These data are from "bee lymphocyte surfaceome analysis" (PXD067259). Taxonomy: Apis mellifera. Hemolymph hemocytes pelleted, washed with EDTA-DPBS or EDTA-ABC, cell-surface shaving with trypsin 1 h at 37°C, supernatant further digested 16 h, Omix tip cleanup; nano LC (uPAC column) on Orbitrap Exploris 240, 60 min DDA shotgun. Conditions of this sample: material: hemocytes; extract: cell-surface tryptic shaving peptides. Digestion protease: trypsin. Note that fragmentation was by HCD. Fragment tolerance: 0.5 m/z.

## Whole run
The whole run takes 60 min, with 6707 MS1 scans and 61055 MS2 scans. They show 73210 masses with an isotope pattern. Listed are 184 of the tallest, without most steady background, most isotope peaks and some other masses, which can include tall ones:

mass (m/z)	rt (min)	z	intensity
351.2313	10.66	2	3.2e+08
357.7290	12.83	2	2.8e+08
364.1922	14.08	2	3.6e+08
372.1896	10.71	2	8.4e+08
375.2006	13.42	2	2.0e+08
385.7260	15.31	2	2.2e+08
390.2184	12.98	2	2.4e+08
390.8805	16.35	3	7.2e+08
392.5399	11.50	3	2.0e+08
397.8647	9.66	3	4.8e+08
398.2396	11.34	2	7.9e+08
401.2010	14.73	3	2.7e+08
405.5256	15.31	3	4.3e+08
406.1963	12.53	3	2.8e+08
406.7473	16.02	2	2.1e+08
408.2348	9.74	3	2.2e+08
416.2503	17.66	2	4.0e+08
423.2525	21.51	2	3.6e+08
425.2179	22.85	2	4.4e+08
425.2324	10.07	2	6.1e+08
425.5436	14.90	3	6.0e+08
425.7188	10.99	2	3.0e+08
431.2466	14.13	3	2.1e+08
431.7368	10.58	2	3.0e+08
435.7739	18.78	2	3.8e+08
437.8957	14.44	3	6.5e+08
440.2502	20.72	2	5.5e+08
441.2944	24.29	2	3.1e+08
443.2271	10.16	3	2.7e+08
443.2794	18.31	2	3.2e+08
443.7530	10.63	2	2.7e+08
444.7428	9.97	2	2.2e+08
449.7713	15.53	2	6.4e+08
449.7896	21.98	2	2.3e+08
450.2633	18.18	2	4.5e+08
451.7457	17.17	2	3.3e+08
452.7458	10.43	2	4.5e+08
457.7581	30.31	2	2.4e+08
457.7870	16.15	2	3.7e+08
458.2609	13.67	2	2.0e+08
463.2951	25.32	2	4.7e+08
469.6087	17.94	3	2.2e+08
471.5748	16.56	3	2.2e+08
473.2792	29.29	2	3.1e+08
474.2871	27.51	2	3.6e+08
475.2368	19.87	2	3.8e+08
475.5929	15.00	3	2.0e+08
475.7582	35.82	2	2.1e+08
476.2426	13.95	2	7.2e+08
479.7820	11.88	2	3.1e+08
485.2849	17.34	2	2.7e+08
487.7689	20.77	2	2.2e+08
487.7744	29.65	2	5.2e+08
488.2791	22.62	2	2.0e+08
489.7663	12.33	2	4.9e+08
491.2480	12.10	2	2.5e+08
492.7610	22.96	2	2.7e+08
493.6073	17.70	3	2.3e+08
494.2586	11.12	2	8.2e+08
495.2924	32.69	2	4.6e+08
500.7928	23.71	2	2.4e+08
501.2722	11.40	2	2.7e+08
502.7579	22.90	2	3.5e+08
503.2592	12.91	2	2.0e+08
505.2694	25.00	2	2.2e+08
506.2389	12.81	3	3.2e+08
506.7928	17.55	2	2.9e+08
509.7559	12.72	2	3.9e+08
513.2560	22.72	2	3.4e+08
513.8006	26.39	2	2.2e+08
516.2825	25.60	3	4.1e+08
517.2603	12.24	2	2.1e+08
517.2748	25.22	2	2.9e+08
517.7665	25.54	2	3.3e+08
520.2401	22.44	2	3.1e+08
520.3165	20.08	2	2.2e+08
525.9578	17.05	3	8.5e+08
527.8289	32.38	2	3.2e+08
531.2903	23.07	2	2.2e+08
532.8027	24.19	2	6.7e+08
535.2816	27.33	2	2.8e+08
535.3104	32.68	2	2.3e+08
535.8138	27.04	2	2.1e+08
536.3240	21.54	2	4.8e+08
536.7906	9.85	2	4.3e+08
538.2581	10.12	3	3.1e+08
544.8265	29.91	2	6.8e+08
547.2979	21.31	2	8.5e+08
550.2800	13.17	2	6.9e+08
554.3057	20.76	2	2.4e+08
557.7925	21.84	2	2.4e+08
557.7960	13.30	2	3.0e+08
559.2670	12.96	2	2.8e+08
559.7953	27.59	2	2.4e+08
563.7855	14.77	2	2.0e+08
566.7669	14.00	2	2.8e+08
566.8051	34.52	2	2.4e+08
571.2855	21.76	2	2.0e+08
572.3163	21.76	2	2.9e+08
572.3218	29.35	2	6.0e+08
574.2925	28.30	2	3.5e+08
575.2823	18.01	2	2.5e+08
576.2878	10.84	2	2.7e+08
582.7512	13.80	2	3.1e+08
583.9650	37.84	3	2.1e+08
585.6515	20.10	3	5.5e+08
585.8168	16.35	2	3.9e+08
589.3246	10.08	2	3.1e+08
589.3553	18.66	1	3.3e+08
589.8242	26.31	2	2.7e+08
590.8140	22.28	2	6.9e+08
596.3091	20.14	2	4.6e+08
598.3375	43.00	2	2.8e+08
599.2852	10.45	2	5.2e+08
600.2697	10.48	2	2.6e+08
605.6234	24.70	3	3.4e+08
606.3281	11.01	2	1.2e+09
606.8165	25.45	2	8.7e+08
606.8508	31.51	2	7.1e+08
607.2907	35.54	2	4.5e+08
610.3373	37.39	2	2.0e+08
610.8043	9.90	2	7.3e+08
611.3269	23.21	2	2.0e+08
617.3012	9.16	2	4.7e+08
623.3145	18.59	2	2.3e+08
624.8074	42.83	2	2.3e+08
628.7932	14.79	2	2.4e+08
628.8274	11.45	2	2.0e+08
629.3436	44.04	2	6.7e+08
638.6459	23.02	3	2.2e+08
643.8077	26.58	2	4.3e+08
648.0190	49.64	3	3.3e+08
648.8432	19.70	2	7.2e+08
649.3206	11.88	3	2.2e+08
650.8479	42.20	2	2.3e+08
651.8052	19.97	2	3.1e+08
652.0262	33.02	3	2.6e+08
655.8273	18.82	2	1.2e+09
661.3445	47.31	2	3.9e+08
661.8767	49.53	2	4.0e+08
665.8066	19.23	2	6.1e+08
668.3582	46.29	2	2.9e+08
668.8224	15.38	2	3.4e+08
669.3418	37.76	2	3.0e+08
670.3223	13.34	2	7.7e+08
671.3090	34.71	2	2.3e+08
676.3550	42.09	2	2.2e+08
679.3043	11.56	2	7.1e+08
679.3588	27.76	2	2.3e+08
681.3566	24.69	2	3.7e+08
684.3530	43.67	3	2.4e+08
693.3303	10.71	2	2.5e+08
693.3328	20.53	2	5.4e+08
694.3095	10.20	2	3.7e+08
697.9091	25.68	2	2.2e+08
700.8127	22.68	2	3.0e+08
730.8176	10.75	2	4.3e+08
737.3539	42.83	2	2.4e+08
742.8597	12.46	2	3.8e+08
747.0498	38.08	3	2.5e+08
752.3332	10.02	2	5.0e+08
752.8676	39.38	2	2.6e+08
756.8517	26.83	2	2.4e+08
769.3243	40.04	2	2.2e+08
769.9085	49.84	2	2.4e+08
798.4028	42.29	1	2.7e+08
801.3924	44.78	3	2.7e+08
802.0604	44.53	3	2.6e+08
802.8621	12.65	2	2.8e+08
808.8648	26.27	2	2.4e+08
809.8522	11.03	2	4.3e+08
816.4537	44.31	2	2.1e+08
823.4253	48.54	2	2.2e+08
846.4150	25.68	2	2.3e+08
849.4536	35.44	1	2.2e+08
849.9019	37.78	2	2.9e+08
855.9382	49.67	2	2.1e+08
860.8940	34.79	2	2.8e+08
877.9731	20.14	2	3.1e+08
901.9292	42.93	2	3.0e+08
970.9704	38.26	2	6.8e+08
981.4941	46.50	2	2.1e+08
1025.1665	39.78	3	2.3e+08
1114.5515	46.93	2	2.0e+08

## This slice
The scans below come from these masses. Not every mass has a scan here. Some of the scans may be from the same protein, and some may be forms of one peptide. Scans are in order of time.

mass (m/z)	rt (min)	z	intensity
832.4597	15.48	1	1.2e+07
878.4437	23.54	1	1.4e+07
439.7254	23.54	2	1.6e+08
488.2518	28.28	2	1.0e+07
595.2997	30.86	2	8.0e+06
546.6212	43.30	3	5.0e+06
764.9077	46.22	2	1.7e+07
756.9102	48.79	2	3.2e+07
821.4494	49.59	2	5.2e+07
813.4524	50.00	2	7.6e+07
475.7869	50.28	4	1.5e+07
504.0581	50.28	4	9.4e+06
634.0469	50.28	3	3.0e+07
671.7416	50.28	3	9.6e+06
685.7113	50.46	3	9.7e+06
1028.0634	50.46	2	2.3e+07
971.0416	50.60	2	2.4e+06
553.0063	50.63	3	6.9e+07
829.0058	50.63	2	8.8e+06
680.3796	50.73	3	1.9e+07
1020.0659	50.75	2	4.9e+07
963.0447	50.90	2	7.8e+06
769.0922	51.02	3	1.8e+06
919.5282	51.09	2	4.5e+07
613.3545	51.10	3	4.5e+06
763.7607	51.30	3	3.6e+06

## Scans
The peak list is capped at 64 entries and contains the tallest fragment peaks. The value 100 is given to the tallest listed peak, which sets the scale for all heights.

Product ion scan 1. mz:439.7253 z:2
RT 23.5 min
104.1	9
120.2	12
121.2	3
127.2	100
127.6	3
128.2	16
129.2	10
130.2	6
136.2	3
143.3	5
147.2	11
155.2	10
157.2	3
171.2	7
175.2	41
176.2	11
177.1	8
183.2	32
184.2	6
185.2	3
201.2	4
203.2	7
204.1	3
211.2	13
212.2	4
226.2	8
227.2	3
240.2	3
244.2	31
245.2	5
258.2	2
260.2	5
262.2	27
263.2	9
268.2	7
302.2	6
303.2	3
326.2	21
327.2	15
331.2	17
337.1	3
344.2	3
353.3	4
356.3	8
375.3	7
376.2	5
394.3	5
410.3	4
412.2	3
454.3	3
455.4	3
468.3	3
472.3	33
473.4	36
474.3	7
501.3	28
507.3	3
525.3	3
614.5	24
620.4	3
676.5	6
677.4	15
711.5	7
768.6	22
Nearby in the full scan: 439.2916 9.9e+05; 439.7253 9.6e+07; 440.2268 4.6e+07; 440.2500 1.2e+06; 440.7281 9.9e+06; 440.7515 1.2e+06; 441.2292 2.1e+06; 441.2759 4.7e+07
Likeliest peptide: AMGFPLDK
Estimated confidence: near certain, 99%
From: Hexamerin 70b (Hex70b, Q6J4Q1)
Ions assigned:
immonium M 104.1
immonium F 120.2
y1 147.2
a2 175.2
b2 203.2
y2-18 244.2
b3 260.2
y2 262.2
y3 375.3
y4-18 454.3
y4-17 455.4
y4 472.3
y6 676.5

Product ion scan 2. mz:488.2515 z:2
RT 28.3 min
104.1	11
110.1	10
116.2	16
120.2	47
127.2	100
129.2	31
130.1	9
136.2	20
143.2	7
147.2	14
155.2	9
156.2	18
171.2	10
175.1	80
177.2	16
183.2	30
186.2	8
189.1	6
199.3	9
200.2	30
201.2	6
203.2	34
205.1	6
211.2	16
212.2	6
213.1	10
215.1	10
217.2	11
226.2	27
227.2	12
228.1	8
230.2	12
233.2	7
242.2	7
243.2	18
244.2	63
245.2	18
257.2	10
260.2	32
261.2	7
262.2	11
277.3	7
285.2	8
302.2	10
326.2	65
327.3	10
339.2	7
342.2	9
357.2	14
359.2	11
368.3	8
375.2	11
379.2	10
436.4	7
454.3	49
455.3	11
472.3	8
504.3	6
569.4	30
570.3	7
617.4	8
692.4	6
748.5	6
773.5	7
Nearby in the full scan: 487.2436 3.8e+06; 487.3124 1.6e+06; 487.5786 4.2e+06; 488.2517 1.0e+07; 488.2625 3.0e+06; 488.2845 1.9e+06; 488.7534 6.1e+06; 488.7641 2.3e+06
Compared with scan 1, this peptide measures about 97.05 Da heavier. Shared peaks include scan 1's b2 and b3. Moved by the same mass: that scan's y1 to 244.2 (y2 here), y2 to 359.2 (y3 here), y3 to 472.3 (y4 here), y4 to 569.4 (y5 here), y6 to 773.5 (y7 here).
Likeliest peptide: AMGFPLDKP
Estimated confidence: near certain, 99%
From: Hexamerin 70b (Hex70b, Q6J4Q1)
Ions assigned:
immonium M 104.1
y1 116.2
immonium F 120.2
a2 175.1
b2 203.2
y2-18 226.2
b3-18 242.2
y2 244.2
b3 260.2
y5(2+) 285.2
y3-17 342.2
y3 359.2
a4 379.2
y4 472.3
b5 504.3
y5 569.4
y5 13C 570.3
b6 617.4
y7 773.5

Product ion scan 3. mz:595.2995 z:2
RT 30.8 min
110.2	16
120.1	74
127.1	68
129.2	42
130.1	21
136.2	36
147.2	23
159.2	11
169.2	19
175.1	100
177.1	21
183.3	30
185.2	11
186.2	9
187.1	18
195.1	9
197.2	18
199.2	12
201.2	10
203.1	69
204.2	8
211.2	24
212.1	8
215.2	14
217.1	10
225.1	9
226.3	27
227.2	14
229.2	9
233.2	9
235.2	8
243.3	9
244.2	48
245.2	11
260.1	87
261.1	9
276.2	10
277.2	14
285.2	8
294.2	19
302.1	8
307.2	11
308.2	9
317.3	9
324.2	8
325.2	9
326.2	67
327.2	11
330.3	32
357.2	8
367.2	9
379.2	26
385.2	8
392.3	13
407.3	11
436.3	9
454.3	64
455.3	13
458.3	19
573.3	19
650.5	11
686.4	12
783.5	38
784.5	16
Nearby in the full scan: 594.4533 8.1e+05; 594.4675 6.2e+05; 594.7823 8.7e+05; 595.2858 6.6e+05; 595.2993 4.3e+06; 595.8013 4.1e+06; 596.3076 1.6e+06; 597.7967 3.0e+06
Against scan 2, the neutral mass is about 214.10 Da heavier. Shared peaks include scan 2's b2 and b3. Moved by the same mass: that scan's y1 to 330.3 (y3 here), y2 to 458.3 (y4 here), y3 to 573.3 (y5 here), y4 to 686.4 (y6 here), y5 to 783.5 (y7 here).
Likeliest peptide: AMGFPLDKPVD
Estimated confidence: near certain, 99%
From: Hexamerin 70b (Hex70b, Q6J4Q1)
Ions assigned:
immonium F 120.1
a2 175.1
b2-18 185.2
b2 203.1
y2-18 215.2
y2 233.2
b3 260.1
y3 330.3
a4 379.2
y7(2+) 392.3
b4 407.3
y4 458.3
y5 573.3
y6 686.4
y7 783.5
y7 13C 784.5

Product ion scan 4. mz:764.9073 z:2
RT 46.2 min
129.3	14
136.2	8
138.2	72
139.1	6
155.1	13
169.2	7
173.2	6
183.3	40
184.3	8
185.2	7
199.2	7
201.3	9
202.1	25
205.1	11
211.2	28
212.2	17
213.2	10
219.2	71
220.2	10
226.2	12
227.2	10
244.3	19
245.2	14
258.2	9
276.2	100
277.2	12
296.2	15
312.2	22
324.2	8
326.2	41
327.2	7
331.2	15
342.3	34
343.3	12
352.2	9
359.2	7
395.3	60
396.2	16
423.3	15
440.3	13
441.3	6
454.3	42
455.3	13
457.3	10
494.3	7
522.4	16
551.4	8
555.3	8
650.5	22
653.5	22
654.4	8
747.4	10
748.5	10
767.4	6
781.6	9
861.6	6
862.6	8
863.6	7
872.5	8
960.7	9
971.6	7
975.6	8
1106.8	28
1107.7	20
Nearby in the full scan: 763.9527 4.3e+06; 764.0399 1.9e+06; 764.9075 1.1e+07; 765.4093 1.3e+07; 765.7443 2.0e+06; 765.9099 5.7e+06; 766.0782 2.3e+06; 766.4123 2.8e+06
Likeliest peptide: AM[+15.9949]GFPLDKPVDPLL
Estimated confidence: near certain, 99%
From: Hexamerin 70b (Hex70b, Q6J4Q1)
Ions assigned:
b2 219.2
y2 245.2
b3-18 258.2
b3 276.2
y3-18 324.2
y3 342.3
a4 395.3
b4 423.3
y4 457.3
y6 653.5
y6 13C 654.4
b7 748.5
y7 781.6
y10 1106.8
y10 13C 1107.7

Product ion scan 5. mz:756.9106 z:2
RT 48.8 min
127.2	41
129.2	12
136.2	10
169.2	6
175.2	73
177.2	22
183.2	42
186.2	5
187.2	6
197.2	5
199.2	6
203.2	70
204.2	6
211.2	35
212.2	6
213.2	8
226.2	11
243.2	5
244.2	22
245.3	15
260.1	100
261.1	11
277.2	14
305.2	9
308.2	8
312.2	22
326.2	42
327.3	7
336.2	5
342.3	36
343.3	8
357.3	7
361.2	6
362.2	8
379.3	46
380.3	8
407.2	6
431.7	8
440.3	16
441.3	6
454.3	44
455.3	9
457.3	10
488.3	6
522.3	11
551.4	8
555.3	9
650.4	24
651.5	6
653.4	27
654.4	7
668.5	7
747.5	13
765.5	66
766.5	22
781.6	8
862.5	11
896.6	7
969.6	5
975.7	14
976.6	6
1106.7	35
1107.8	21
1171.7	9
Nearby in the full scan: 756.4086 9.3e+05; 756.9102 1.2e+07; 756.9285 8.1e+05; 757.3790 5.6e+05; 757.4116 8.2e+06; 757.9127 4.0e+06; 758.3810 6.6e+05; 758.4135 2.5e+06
Against scan 4, this peptide measures about 15.99 Da lighter. The peaks in common include scan 4's y2, y3, y4, y6, y7 and y10. Shifted by that mass: that scan's b2 to 203.2, b3 to 260.1, b4 to 407.2.
Likeliest peptide: AMGFPLDKPVDPLL
Estimated confidence: near certain, 99%
From: Hexamerin 70b (Hex70b, Q6J4Q1)
Ions assigned:
a2 175.2
b2 203.2
y2 245.3
b3 260.1
y3 342.3
a4 379.3
b4 407.2
y4 457.3
y6 653.4
y6 13C 654.4
y7 781.6
y8 896.6
y10 1106.7
y10 13C 1107.8
b11 1171.7

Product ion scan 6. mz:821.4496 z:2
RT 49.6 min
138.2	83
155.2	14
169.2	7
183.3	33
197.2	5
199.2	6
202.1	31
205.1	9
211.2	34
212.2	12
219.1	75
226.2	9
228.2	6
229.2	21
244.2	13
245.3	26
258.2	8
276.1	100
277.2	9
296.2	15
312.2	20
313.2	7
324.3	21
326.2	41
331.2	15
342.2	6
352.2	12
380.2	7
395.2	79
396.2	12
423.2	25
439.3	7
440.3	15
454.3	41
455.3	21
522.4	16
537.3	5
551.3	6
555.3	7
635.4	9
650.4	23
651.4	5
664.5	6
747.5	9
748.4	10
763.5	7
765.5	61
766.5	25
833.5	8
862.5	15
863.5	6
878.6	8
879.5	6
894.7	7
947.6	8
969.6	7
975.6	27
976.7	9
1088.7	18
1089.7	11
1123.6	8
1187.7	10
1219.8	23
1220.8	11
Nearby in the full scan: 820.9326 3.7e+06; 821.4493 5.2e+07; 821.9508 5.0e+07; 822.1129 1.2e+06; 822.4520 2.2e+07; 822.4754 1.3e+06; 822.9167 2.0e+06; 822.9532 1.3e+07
Against scan 4, this peptide measures about 113.08 Da heavier. Recurring here: scan 4's b2, b3, b4, b7 and y2. Moved by the same mass: scan 4's y3 to 455.3 (y4 here), y7 to 894.7 (y8 here), y10 to 1219.8 (y11 here).
Likeliest peptide: AM[+15.9949]GFPLDKPVDPLLL
Estimated confidence: near certain, 98%
From: Hexamerin 70b (Hex70b, Q6J4Q1)
Ions assigned:
b2 219.1
y2-17 228.2
y2 245.3
b3-18 258.2
b3 276.1
a4 395.2
b4 423.2
y4 455.3
b7 748.4
y8 894.7
b11 1187.7
y11 1219.8
y11 13C 1220.8

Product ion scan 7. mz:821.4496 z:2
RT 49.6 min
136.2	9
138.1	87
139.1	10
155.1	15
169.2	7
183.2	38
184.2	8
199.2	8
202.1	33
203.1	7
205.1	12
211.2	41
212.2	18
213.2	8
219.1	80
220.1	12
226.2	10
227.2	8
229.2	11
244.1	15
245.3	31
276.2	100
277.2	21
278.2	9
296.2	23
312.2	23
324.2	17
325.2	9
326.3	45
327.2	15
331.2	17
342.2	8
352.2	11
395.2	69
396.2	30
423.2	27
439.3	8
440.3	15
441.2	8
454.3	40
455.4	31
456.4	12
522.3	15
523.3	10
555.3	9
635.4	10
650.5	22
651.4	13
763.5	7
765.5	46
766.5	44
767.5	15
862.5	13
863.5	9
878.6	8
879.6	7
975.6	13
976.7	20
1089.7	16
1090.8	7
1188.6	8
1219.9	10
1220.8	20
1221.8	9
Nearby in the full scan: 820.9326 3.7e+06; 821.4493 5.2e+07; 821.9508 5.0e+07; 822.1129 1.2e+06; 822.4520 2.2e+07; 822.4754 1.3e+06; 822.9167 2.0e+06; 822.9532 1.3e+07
The same precursor as scan 6 and at about the same time. The peaks in common include that scan's b2, b3, b4 and y2.
Likeliest peptide: AM[+15.9949]GFPLDKPVDPLLL
Estimated confidence: likely, 65%
Alternatives: another sequence or form (long shot, 35%)
From: Hexamerin 70b (Hex70b, Q6J4Q1), if the peptide is right
Ions assigned:
b2 219.1
y2 245.3
b3 276.2
a4 395.2
b4 423.2
y7 766.5
y7 13C 767.5

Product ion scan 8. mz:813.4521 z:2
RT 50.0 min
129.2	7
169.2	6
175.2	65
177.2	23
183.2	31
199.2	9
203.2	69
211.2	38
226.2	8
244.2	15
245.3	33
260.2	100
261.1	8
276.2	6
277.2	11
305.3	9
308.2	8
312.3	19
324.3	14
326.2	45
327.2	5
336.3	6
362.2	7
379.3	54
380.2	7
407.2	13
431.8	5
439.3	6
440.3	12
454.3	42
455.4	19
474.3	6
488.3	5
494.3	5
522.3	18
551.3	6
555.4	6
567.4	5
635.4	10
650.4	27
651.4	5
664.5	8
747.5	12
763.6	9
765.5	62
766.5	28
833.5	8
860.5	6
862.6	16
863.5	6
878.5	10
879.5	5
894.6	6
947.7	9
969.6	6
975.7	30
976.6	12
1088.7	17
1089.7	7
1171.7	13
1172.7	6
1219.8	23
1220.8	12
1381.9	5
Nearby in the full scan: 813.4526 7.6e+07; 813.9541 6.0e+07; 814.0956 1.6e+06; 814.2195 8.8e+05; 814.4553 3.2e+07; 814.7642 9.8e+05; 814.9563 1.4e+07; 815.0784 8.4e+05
Relative to scan 6, the neutral mass is about 16.00 Da lighter. The peaks in common include scan 6's y2, y4, y8 and y11. Shifted by that mass: that scan's b2 to 203.2, b3 to 260.2, b4 to 407.2, b11 to 1171.7.
Likeliest peptide: AMGFPLDKPVDPLLL
Estimated confidence: near certain, 99%
From: Hexamerin 70b (Hex70b, Q6J4Q1)
Ions assigned:
a2 175.2
b2 203.2
y2 245.3
b3 260.2
a4 379.3
b4 407.2
y4 455.4
y7 766.5
b8 860.5
y8 894.6
b11 1171.7
b11 13C 1172.7
y11 1219.8
y11 13C 1220.8
b13 1381.9

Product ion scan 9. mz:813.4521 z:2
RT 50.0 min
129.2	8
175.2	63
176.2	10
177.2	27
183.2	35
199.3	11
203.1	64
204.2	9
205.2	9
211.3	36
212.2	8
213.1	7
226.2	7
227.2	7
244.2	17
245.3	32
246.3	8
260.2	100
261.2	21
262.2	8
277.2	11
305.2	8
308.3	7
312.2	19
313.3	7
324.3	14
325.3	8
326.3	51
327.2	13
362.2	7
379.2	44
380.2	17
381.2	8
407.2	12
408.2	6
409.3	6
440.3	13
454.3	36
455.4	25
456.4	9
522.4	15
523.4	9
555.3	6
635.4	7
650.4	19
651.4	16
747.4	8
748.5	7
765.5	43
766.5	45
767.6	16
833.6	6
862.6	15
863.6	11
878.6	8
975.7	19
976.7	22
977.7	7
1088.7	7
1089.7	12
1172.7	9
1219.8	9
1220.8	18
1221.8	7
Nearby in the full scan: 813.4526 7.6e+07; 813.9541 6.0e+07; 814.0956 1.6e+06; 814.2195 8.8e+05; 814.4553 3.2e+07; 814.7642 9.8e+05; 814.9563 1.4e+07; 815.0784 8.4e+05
The same precursor as scan 8 and at about the same time. Recurring here: scan 8's b2, b3, b4, y2, y4, y7 and y11.
Likeliest peptide: AMGFPLDKPVDPLLL
Estimated confidence: likely, 65%
Alternatives: another sequence or form (long shot, 35%)
From: Hexamerin 70b (Hex70b, Q6J4Q1), if the peptide is right
Ions assigned:
a2 175.2
b2 203.1
y2-18 227.2
y2 245.3
b3 260.2
a4 379.2
b4 407.2
y4 455.4
y4 13C 456.4
y7 766.5
y7 13C 767.6
y11 1219.8

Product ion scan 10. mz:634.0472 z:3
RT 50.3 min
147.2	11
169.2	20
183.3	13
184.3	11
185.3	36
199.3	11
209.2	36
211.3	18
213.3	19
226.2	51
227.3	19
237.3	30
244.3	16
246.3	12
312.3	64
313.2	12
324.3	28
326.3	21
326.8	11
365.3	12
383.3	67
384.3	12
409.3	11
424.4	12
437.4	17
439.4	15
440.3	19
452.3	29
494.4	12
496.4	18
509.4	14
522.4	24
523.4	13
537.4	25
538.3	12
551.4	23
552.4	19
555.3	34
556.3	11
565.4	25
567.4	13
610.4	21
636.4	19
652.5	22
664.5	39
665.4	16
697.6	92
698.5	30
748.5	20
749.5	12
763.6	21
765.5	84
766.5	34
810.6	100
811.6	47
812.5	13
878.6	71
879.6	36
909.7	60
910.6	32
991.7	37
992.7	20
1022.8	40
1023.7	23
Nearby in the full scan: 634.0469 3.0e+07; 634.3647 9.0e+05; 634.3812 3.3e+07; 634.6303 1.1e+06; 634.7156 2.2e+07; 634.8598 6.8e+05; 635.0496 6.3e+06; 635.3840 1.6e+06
Likeliest peptide: DKPVDPLLLVLSNIHVK
Estimated confidence: near certain, 99%
From: Hexamerin 70b (Hex70b, Q6J4Q1)
Ions assigned:
y1 147.2
b2-18 226.2
b2 244.3
y2 246.3
b6(2+) 326.8
y3 383.3
y3 13C 384.3
b4 440.3
y4 496.4
b5 555.3
b5 13C 556.3
y5 610.4
b6 652.5
y6 697.6
y6 13C 698.5
b7-17 748.5
b7-17 13C 749.5
b7 765.5
b7 13C 766.5
y7 810.6
y7 13C 811.6
b8 878.6
b8 13C 879.6
y8 909.7
y8 13C 910.6
b9 991.7
b9 13C 992.7
y9 1022.8
y9 13C 1023.7

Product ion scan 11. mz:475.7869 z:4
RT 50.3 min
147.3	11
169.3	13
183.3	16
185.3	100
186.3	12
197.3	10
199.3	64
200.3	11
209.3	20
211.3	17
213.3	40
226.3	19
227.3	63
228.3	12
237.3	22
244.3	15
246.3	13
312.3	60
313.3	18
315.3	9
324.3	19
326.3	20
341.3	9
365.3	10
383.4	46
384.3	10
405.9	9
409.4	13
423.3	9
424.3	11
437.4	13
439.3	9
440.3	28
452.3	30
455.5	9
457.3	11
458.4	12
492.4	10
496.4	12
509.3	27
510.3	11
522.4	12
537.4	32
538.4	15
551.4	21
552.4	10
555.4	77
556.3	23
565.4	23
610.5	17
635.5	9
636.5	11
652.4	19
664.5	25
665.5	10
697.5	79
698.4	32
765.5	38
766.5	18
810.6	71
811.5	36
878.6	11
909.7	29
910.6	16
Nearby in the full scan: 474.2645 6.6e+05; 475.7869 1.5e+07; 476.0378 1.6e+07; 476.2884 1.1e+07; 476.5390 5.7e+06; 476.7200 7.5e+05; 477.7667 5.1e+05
The same neutral mass as scan 10, at another charge and at about the same time. The peaks in common include that scan's y1, y2, y3, y4, y5, y6, y7 and y8.
Likeliest peptide: DKPVDPLLLVLSNIHVK
Estimated confidence: near certain, 99%
From: Hexamerin 70b (Hex70b, Q6J4Q1)
Ions assigned:
y1 147.3
b2 244.3
y2 246.3
b3 341.3
y3-18 365.3
y3 383.4
y3 13C 384.3
y7(2+) 405.9
b4-17 423.3
b4 440.3
y8(2+) 455.5
y4 496.4
b5 555.4
b5 13C 556.3
y5 610.5
b6 652.4
y6 697.5
y6 13C 698.4
b7 765.5
b7 13C 766.5
y7 810.6
y7 13C 811.5
b8 878.6
y8 909.7
y8 13C 910.6

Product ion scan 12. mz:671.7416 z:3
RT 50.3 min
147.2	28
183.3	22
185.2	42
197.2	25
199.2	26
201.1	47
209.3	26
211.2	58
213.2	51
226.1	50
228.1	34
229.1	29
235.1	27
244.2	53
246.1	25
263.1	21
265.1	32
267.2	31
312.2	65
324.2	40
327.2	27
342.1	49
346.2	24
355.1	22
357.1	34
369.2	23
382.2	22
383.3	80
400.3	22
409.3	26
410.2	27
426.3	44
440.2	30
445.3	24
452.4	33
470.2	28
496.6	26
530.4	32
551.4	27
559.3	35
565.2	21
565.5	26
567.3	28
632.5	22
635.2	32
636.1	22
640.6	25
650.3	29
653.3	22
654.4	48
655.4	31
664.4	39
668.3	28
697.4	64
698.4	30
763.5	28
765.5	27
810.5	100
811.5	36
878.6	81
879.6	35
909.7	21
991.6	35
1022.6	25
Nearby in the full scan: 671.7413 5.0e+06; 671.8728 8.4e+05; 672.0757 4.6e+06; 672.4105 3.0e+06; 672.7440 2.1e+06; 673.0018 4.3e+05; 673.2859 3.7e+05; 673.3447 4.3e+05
Compared with scan 10, the neutral mass is about 113.08 Da heavier. The two peak together, so the shorter may have broken off the longer in the ion source. Shared peaks include that scan's y1, y2, y3, y6, y7, y8 and y9. Moved by the same mass: that scan's b2 to 357.1 (b3 here), b5 to 668.3 (b6 here), b6 to 765.5 (b7 here), b7 to 878.6 (b8 here), b8 to 991.6 (b9 here).
Likeliest peptide: LDKPVDPLLLVLSNIHVK
Estimated confidence: near certain, 99%
From: Hexamerin 70b (Hex70b, Q6J4Q1)
Ions assigned:
y1 147.2
a2 201.1
y2 246.1
b3 357.1
y3 383.3
b9(2+) 496.6
b6 668.3
y6 697.4
y6 13C 698.4
b7 765.5
y7 810.5
y7 13C 811.5
b8 878.6
b8 13C 879.6
y8 909.7
b9 991.6
y9 1022.6

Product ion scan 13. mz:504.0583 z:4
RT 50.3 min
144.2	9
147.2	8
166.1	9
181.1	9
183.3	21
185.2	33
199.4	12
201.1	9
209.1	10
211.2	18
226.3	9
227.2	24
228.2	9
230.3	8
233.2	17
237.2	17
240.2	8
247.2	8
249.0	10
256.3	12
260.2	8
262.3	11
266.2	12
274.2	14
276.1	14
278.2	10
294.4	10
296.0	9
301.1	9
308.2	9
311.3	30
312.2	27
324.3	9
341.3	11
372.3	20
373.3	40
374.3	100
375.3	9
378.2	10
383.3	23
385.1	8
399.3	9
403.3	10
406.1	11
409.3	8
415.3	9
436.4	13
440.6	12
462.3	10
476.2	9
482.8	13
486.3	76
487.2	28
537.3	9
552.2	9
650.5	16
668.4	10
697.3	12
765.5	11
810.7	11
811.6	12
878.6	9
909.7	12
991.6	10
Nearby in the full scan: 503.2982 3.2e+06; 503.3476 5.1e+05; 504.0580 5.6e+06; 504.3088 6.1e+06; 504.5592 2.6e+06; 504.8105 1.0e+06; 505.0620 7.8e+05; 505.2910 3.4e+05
The same neutral mass as scan 12, in a different charge state and at about the same time. The peaks in common include scan 12's b7, b8, b9, y1, y3, y6, y7 and y8.
Likeliest peptide: LDKPVDPLLLVLSNIHVK
Estimated confidence: near certain, 99%
From: Hexamerin 70b (Hex70b, Q6J4Q1)
Ions assigned:
y1 147.2
a2 201.1
b2-18 211.2
y3 383.3
b4-18 436.4
b6 668.4
y6 697.3
b7 765.5
y7 810.7
b8 878.6
y8 909.7
b9 991.6

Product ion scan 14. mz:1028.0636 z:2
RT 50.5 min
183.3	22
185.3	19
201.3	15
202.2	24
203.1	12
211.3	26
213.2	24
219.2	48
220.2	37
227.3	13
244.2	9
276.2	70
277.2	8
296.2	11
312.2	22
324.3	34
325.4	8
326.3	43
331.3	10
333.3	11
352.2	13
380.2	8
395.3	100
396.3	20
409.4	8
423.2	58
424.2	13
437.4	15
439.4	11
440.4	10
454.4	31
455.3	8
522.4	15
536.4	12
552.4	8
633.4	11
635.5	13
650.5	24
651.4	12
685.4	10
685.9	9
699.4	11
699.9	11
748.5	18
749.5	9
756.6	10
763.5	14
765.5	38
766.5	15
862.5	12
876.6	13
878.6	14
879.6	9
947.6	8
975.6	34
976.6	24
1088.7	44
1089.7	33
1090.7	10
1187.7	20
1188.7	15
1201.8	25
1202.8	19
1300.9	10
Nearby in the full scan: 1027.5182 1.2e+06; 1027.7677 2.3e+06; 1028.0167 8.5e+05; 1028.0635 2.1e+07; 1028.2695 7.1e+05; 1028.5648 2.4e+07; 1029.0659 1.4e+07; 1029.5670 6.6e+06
Relative to scan 6, the neutral mass is about 413.23 Da heavier. The peaks in common include that scan's b2, b3, b4, b7 and b11.
Likeliest peptide: AM[+15.9949]GFPLDKPVDPLLLVLSN
Estimated confidence: near certain, 99%
From: Hexamerin 70b (Hex70b, Q6J4Q1)
Ions assigned:
y2-18 or b2-17 202.2
b2 219.2
b3 276.2
y3 333.3
a4 395.3
b4 423.2
b4 13C 424.2
b6 633.4
b13(2+) 699.4
b7 748.5
b7 13C 749.5
b8 876.6
b11 1187.7
b11 13C 1188.7

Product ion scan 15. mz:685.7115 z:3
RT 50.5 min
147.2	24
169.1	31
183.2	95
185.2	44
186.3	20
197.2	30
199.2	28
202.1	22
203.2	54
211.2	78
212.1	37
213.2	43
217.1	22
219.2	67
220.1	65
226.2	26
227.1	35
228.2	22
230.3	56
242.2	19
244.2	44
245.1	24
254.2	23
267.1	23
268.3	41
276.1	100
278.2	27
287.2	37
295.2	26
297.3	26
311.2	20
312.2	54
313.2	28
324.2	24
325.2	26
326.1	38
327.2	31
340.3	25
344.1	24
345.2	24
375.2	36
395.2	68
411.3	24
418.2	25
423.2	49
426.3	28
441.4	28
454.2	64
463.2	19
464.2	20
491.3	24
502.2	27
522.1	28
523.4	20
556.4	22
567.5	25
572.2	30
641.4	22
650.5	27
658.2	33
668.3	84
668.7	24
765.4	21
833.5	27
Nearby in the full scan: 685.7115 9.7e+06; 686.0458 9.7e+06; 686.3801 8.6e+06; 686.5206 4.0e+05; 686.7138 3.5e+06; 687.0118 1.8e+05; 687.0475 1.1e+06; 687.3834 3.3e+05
Same neutral mass as scan 14, in a different charge state and at about the same time. Recurring here: scan 14's b2, b3 and b4.
Likeliest peptide: AM[+15.9949]GFPLDKPVDPLLLVLSN
Estimated confidence: likely, 80%
Alternatives: another sequence or form (long shot, 20%)
From: Hexamerin 70b (Hex70b, Q6J4Q1), if the peptide is right
Ions assigned:
y2-18 or b2-17 202.1
b2 219.2
y2 220.1
b3 276.1
b4 423.2
b5-18 502.2
y6-17 641.4

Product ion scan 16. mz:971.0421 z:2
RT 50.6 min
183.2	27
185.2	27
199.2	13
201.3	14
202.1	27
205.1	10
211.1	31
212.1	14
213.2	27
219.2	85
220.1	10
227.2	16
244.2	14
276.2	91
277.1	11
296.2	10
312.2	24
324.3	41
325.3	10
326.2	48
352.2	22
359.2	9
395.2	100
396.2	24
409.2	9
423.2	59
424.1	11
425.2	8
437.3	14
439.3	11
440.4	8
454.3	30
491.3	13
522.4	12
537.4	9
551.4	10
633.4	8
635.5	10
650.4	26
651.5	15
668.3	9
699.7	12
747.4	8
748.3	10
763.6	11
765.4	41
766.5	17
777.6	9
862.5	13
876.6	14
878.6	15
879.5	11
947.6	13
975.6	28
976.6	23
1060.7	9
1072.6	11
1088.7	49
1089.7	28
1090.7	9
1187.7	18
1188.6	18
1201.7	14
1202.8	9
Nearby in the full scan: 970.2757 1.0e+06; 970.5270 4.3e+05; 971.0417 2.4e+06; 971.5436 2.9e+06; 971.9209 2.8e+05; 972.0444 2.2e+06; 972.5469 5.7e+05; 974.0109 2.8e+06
Compared with scan 14, this peptide measures about 114.04 Da lighter. The peaks in common include that scan's b3, b4, b6, b7, b8 and b11.
Likeliest peptide: AM[+15.9949]GFPLDKPVDPLLLVLS
Estimated confidence: near certain, 99%
From: Hexamerin 70b (Hex70b, Q6J4Q1)
Ions assigned:
y2 or b2 219.2
b3 276.2
a4 395.2
b4 423.2
b4 13C 424.1
b6 633.4
b7 748.3
b8 876.6
b10 1072.6
b11 1187.7

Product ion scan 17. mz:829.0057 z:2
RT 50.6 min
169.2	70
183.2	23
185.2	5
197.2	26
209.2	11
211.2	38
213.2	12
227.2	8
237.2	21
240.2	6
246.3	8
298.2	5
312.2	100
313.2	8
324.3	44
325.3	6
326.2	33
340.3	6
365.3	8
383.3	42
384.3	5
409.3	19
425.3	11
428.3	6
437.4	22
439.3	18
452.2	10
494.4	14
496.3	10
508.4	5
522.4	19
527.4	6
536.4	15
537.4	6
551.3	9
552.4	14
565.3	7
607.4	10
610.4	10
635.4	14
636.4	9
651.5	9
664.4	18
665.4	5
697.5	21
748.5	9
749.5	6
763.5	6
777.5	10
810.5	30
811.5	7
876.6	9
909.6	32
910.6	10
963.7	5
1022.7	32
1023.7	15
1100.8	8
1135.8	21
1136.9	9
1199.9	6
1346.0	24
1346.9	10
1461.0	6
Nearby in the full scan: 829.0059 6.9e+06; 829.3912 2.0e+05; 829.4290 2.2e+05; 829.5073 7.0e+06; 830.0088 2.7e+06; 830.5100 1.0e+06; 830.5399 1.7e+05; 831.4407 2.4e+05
Compared with scan 11, the neutral mass is about 243.12 Da lighter. Recurring here: that scan's y2, y3, y4, y5, y6, y7 and y8. Shifted by that mass: scan 11's b4 to 197.2 (b2 here), b5 to 312.2 (b3 here), b6 to 409.3 (b4 here), b7 to 522.4 (b5 here), b8 to 635.4 (b6 here).
Likeliest peptide: PVDPLLLVLSNIHVK
Estimated confidence: near certain, 99%
From: Hexamerin 70b (Hex70b, Q6J4Q1)
Ions assigned:
a2 169.2
b2 197.2
y2 246.3
b3 312.2
y3-18 365.3
y3 383.3
y3 13C 384.3
b4 409.3
a5 494.4
y4 496.3
b5 522.4
a6 607.4
y5 610.4
b6 635.4
y6 697.5
b7 748.5
b7 13C 749.5
y7 810.5
y7 13C 811.5
y8 909.6
y8 13C 910.6
y9 1022.7
y9 13C 1023.7
y10 1135.8
y10 13C 1136.9
y12 1346.0
y12 13C 1346.9
y13 1461.0

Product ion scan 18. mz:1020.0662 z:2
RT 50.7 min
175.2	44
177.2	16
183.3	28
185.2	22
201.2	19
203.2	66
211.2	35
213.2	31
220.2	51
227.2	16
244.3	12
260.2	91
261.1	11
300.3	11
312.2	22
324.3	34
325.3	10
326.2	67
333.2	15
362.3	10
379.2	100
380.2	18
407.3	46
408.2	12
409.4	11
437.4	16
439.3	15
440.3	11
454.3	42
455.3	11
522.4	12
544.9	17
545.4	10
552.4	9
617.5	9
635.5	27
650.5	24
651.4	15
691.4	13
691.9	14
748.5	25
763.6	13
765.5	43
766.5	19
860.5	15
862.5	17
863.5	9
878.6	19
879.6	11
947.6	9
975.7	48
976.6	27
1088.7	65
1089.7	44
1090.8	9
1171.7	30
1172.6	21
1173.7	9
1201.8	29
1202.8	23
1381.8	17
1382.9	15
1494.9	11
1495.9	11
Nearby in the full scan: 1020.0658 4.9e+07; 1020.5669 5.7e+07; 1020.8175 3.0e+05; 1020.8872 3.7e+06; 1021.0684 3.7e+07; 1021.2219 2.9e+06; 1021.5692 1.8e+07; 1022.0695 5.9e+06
Against scan 14, the neutral mass is about 15.99 Da lighter. The peaks in common include that scan's y3. Shifted by that mass: that scan's b2 to 203.2, b3 to 260.2, b4 to 407.3, b6 to 617.5, b8 to 860.5.
Likeliest peptide: AMGFPLDKPVDPLLLVLSN
Estimated confidence: near certain, 99%
From: Hexamerin 70b (Hex70b, Q6J4Q1)
Ions assigned:
a2 175.2
b2-18 185.2
b2 203.2
y2 220.2
b3 260.2
y3 333.2
a4 379.2
b4 407.3
b4 13C 408.2
y5 545.4
b6 617.5
b8 860.5
b11 1171.7
b11 13C 1172.6
b13 1381.8
b13 13C 1382.9
b14 1494.9
b14 13C 1495.9

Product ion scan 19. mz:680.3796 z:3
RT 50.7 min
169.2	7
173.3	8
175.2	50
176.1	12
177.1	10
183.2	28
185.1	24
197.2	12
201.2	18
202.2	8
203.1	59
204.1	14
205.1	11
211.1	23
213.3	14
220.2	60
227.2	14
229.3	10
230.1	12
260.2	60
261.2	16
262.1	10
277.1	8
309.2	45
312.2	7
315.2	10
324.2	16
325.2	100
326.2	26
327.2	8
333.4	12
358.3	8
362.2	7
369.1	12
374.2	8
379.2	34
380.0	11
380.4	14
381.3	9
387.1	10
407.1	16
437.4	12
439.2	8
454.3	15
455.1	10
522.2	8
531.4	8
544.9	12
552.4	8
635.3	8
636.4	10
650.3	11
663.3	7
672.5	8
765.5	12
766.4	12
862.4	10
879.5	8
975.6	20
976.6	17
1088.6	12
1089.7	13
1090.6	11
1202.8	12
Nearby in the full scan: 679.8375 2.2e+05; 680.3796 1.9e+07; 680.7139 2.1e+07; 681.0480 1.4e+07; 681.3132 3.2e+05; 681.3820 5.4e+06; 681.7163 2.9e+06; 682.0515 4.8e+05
Same neutral mass as scan 18, at another charge and at about the same time. Shared peaks include scan 18's b2, b3, b4, y2 and y3.
Likeliest peptide: AMGFPLDKPVDPLLLVLSN
Estimated confidence: very likely, 90%
From: Hexamerin 70b (Hex70b, Q6J4Q1)
Ions assigned:
a2 175.2
b2-18 185.1
b2 203.1
y2 220.2
b3 260.2
b6(2+) 309.2
y3-18 315.2
y3 333.4
a4 379.2
b4 407.1
b12(2+) 635.3

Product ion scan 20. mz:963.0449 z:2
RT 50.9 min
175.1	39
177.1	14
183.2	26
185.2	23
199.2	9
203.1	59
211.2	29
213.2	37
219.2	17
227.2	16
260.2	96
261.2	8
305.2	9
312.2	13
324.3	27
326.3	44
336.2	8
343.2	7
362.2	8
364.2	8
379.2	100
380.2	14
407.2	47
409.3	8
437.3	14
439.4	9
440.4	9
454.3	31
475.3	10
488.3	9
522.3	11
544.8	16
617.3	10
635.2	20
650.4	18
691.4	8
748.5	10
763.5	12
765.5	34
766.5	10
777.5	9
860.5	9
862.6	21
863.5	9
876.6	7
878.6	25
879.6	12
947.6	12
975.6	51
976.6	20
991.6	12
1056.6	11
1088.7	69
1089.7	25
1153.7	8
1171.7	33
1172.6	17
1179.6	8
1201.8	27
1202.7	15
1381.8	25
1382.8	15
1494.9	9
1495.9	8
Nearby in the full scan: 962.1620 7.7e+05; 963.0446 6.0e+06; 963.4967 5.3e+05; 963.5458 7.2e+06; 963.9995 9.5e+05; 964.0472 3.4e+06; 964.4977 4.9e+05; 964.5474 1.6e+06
Against scan 16, the neutral mass is about 15.99 Da lighter. Moved by the same mass: scan 16's b3 to 260.2, b4 to 407.2, b6 to 617.3, b8 to 860.5, b10 to 1056.6.
Likeliest peptide: AMGFPLDKPVDPLLLVLS
Estimated confidence: near certain, 99%
From: Hexamerin 70b (Hex70b, Q6J4Q1)
Ions assigned:
a2 175.1
b2-18 185.2
b2 203.1
y2 219.2
b3 260.2
a4 379.2
b4 407.2
b6 617.3
b13(2+) 691.4
b8 860.5
b10 1056.6
b11-18 1153.7
b11 1171.7
b11 13C 1172.6
b13 1381.8
b13 13C 1382.8
b14 1494.9
b14 13C 1495.9

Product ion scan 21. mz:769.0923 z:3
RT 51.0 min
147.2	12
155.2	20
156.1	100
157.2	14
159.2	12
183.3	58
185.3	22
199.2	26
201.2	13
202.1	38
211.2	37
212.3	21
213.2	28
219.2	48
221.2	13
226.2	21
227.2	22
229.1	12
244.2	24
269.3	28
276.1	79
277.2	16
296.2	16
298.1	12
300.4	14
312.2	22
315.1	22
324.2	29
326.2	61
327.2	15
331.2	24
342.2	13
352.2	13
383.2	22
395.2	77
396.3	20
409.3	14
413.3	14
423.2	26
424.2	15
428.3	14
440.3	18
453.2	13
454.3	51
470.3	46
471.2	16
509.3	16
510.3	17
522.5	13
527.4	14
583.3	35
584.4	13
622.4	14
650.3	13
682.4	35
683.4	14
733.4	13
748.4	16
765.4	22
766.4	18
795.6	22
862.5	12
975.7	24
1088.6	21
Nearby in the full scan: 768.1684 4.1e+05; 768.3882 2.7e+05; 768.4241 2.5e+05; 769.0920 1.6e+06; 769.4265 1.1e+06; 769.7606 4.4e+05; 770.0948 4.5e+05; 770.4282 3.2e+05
Relative to scan 14, this peptide measures about 250.14 Da heavier. Shared peaks include scan 14's b2, b3, b4 and b7. Moved by the same mass: scan 14's y3 to 583.3 (y5 here).
Likeliest peptide: AM[+15.9949]GFPLDKPVDPLLLVLSNIH
Estimated confidence: near certain, 99%
From: Hexamerin 70b (Hex70b, Q6J4Q1)
Ions assigned:
y1 156.1
b2 219.2
y2 269.3
b3 276.1
y3 383.2
a4 395.2
b4 423.2
y4-17 453.2
y4 470.3
y4 13C 471.2
y5 583.3
y5 13C 584.4
y6 682.4
y6 13C 683.4
b7 748.4
y7 795.6

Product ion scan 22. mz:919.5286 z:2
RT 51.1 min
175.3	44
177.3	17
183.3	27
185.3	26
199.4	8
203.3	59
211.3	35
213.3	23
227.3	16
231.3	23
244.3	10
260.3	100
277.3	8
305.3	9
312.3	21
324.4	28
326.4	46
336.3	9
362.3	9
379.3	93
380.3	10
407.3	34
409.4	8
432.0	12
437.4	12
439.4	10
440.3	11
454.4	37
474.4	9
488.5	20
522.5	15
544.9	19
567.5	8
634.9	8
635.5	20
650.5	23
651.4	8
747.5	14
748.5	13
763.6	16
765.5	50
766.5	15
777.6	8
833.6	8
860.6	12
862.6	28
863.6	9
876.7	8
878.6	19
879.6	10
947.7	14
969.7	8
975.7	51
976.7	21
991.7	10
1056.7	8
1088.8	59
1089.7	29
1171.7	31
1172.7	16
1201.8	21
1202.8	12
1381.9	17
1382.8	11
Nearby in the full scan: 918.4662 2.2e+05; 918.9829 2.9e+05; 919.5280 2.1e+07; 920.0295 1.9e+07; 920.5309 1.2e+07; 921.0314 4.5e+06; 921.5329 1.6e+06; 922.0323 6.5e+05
Against scan 20, the neutral mass is about 87.03 Da lighter. Shared peaks include scan 20's b2, b3, b4, b8, b10, b11 and b13.
Likeliest peptide: AMGFPLDKPVDPLLLVL
Estimated confidence: near certain, 99%
From: Hexamerin 70b (Hex70b, Q6J4Q1)
Ions assigned:
a2 175.3
b2 203.3
y2-18 213.3
y2 231.3
b3 260.3
y3-18 326.4
a4 379.3
b4 407.3
y4-18 439.4
b8 860.6
b10 1056.7
b11 1171.7
b11 13C 1172.7
b13 1381.9
b13 13C 1382.8

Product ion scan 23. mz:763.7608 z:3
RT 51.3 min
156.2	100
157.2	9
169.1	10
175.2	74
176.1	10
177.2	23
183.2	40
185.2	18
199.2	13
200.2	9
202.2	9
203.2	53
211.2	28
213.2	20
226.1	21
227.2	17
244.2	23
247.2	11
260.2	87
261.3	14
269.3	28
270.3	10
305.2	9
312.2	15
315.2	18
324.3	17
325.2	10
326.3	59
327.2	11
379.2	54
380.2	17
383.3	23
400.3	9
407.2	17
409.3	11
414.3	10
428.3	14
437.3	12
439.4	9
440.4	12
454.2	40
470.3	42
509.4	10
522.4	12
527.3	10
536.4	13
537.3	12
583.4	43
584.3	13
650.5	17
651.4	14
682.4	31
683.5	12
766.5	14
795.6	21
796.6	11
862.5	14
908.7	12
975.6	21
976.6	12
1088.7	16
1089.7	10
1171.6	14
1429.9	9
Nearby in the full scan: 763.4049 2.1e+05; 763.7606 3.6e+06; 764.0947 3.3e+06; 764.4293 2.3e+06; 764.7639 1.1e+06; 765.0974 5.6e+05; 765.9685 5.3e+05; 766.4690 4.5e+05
Relative to scan 21, the neutral mass is about 15.99 Da lighter. Shared peaks include that scan's y1, y2, y3, y4, y5, y6 and y7. Moved by the same mass: scan 21's b2 to 203.2, b3 to 260.2, b4 to 407.2.
Likeliest peptide: AMGFPLDKPVDPLLLVLSNIH
Estimated confidence: near certain, 99%
From: Hexamerin 70b (Hex70b, Q6J4Q1)
Ions assigned:
y1 156.2
a2 175.2
b2-18 185.2
b2 203.2
b3 260.2
y2 269.3
a4 379.2
y3 383.3
b4 407.2
y4 470.3
y5 583.4
y5 13C 584.3
y6 682.4
y6 13C 683.5
y7 795.6
y7 13C 796.6
y8 908.7
b11 1171.6
y13 1429.9

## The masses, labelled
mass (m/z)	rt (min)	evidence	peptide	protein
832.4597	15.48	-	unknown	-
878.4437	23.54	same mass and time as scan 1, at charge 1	AMGFPLDK	Hex70b
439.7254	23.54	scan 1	AMGFPLDK	Hex70b
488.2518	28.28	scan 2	AMGFPLDKP	Hex70b
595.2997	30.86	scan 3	AMGFPLDKPVD	Hex70b
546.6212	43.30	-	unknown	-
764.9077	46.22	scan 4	AM[+15.9949]GFPLDKPVDPLL	Hex70b
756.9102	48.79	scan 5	AMGFPLDKPVDPLL	Hex70b
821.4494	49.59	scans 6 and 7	AM[+15.9949]GFPLDKPVDPLLL	Hex70b
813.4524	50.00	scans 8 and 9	AMGFPLDKPVDPLLL	Hex70b
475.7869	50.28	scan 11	DKPVDPLLLVLSNIHVK	Hex70b
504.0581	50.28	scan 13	LDKPVDPLLLVLSNIHVK	Hex70b
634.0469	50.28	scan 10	DKPVDPLLLVLSNIHVK	Hex70b
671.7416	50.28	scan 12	LDKPVDPLLLVLSNIHVK	Hex70b
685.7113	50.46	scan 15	AM[+15.9949]GFPLDKPVDPLLLVLSN (uncertain)	Hex70b, if the peptide is right
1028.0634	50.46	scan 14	AM[+15.9949]GFPLDKPVDPLLLVLSN	Hex70b
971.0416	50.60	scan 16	AM[+15.9949]GFPLDKPVDPLLLVLS	Hex70b
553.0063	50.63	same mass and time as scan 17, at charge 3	PVDPLLLVLSNIHVK	Hex70b
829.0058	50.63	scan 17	PVDPLLLVLSNIHVK	Hex70b
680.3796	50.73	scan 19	AMGFPLDKPVDPLLLVLSN	Hex70b
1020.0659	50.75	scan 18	AMGFPLDKPVDPLLLVLSN	Hex70b
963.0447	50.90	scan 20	AMGFPLDKPVDPLLLVLS	Hex70b
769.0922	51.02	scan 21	AM[+15.9949]GFPLDKPVDPLLLVLSNIH	Hex70b
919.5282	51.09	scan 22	AMGFPLDKPVDPLLLVL	Hex70b
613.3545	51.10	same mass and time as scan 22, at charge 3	AMGFPLDKPVDPLLLVL	Hex70b
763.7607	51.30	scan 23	AMGFPLDKPVDPLLLVLSNIH	Hex70b

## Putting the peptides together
- Scans 1, 2, 3, 4, 5, 6, 8, 10, 11, 12, 13, 14, 16, 17, 18, 19, 20, 21, 22 and 23: 12 peptides of Hexamerin 70b (Hex70b, Q6J4Q1). These scans cover residues 645-667 of its 683 residues. Scans 7, 9 and 15 may belong here too.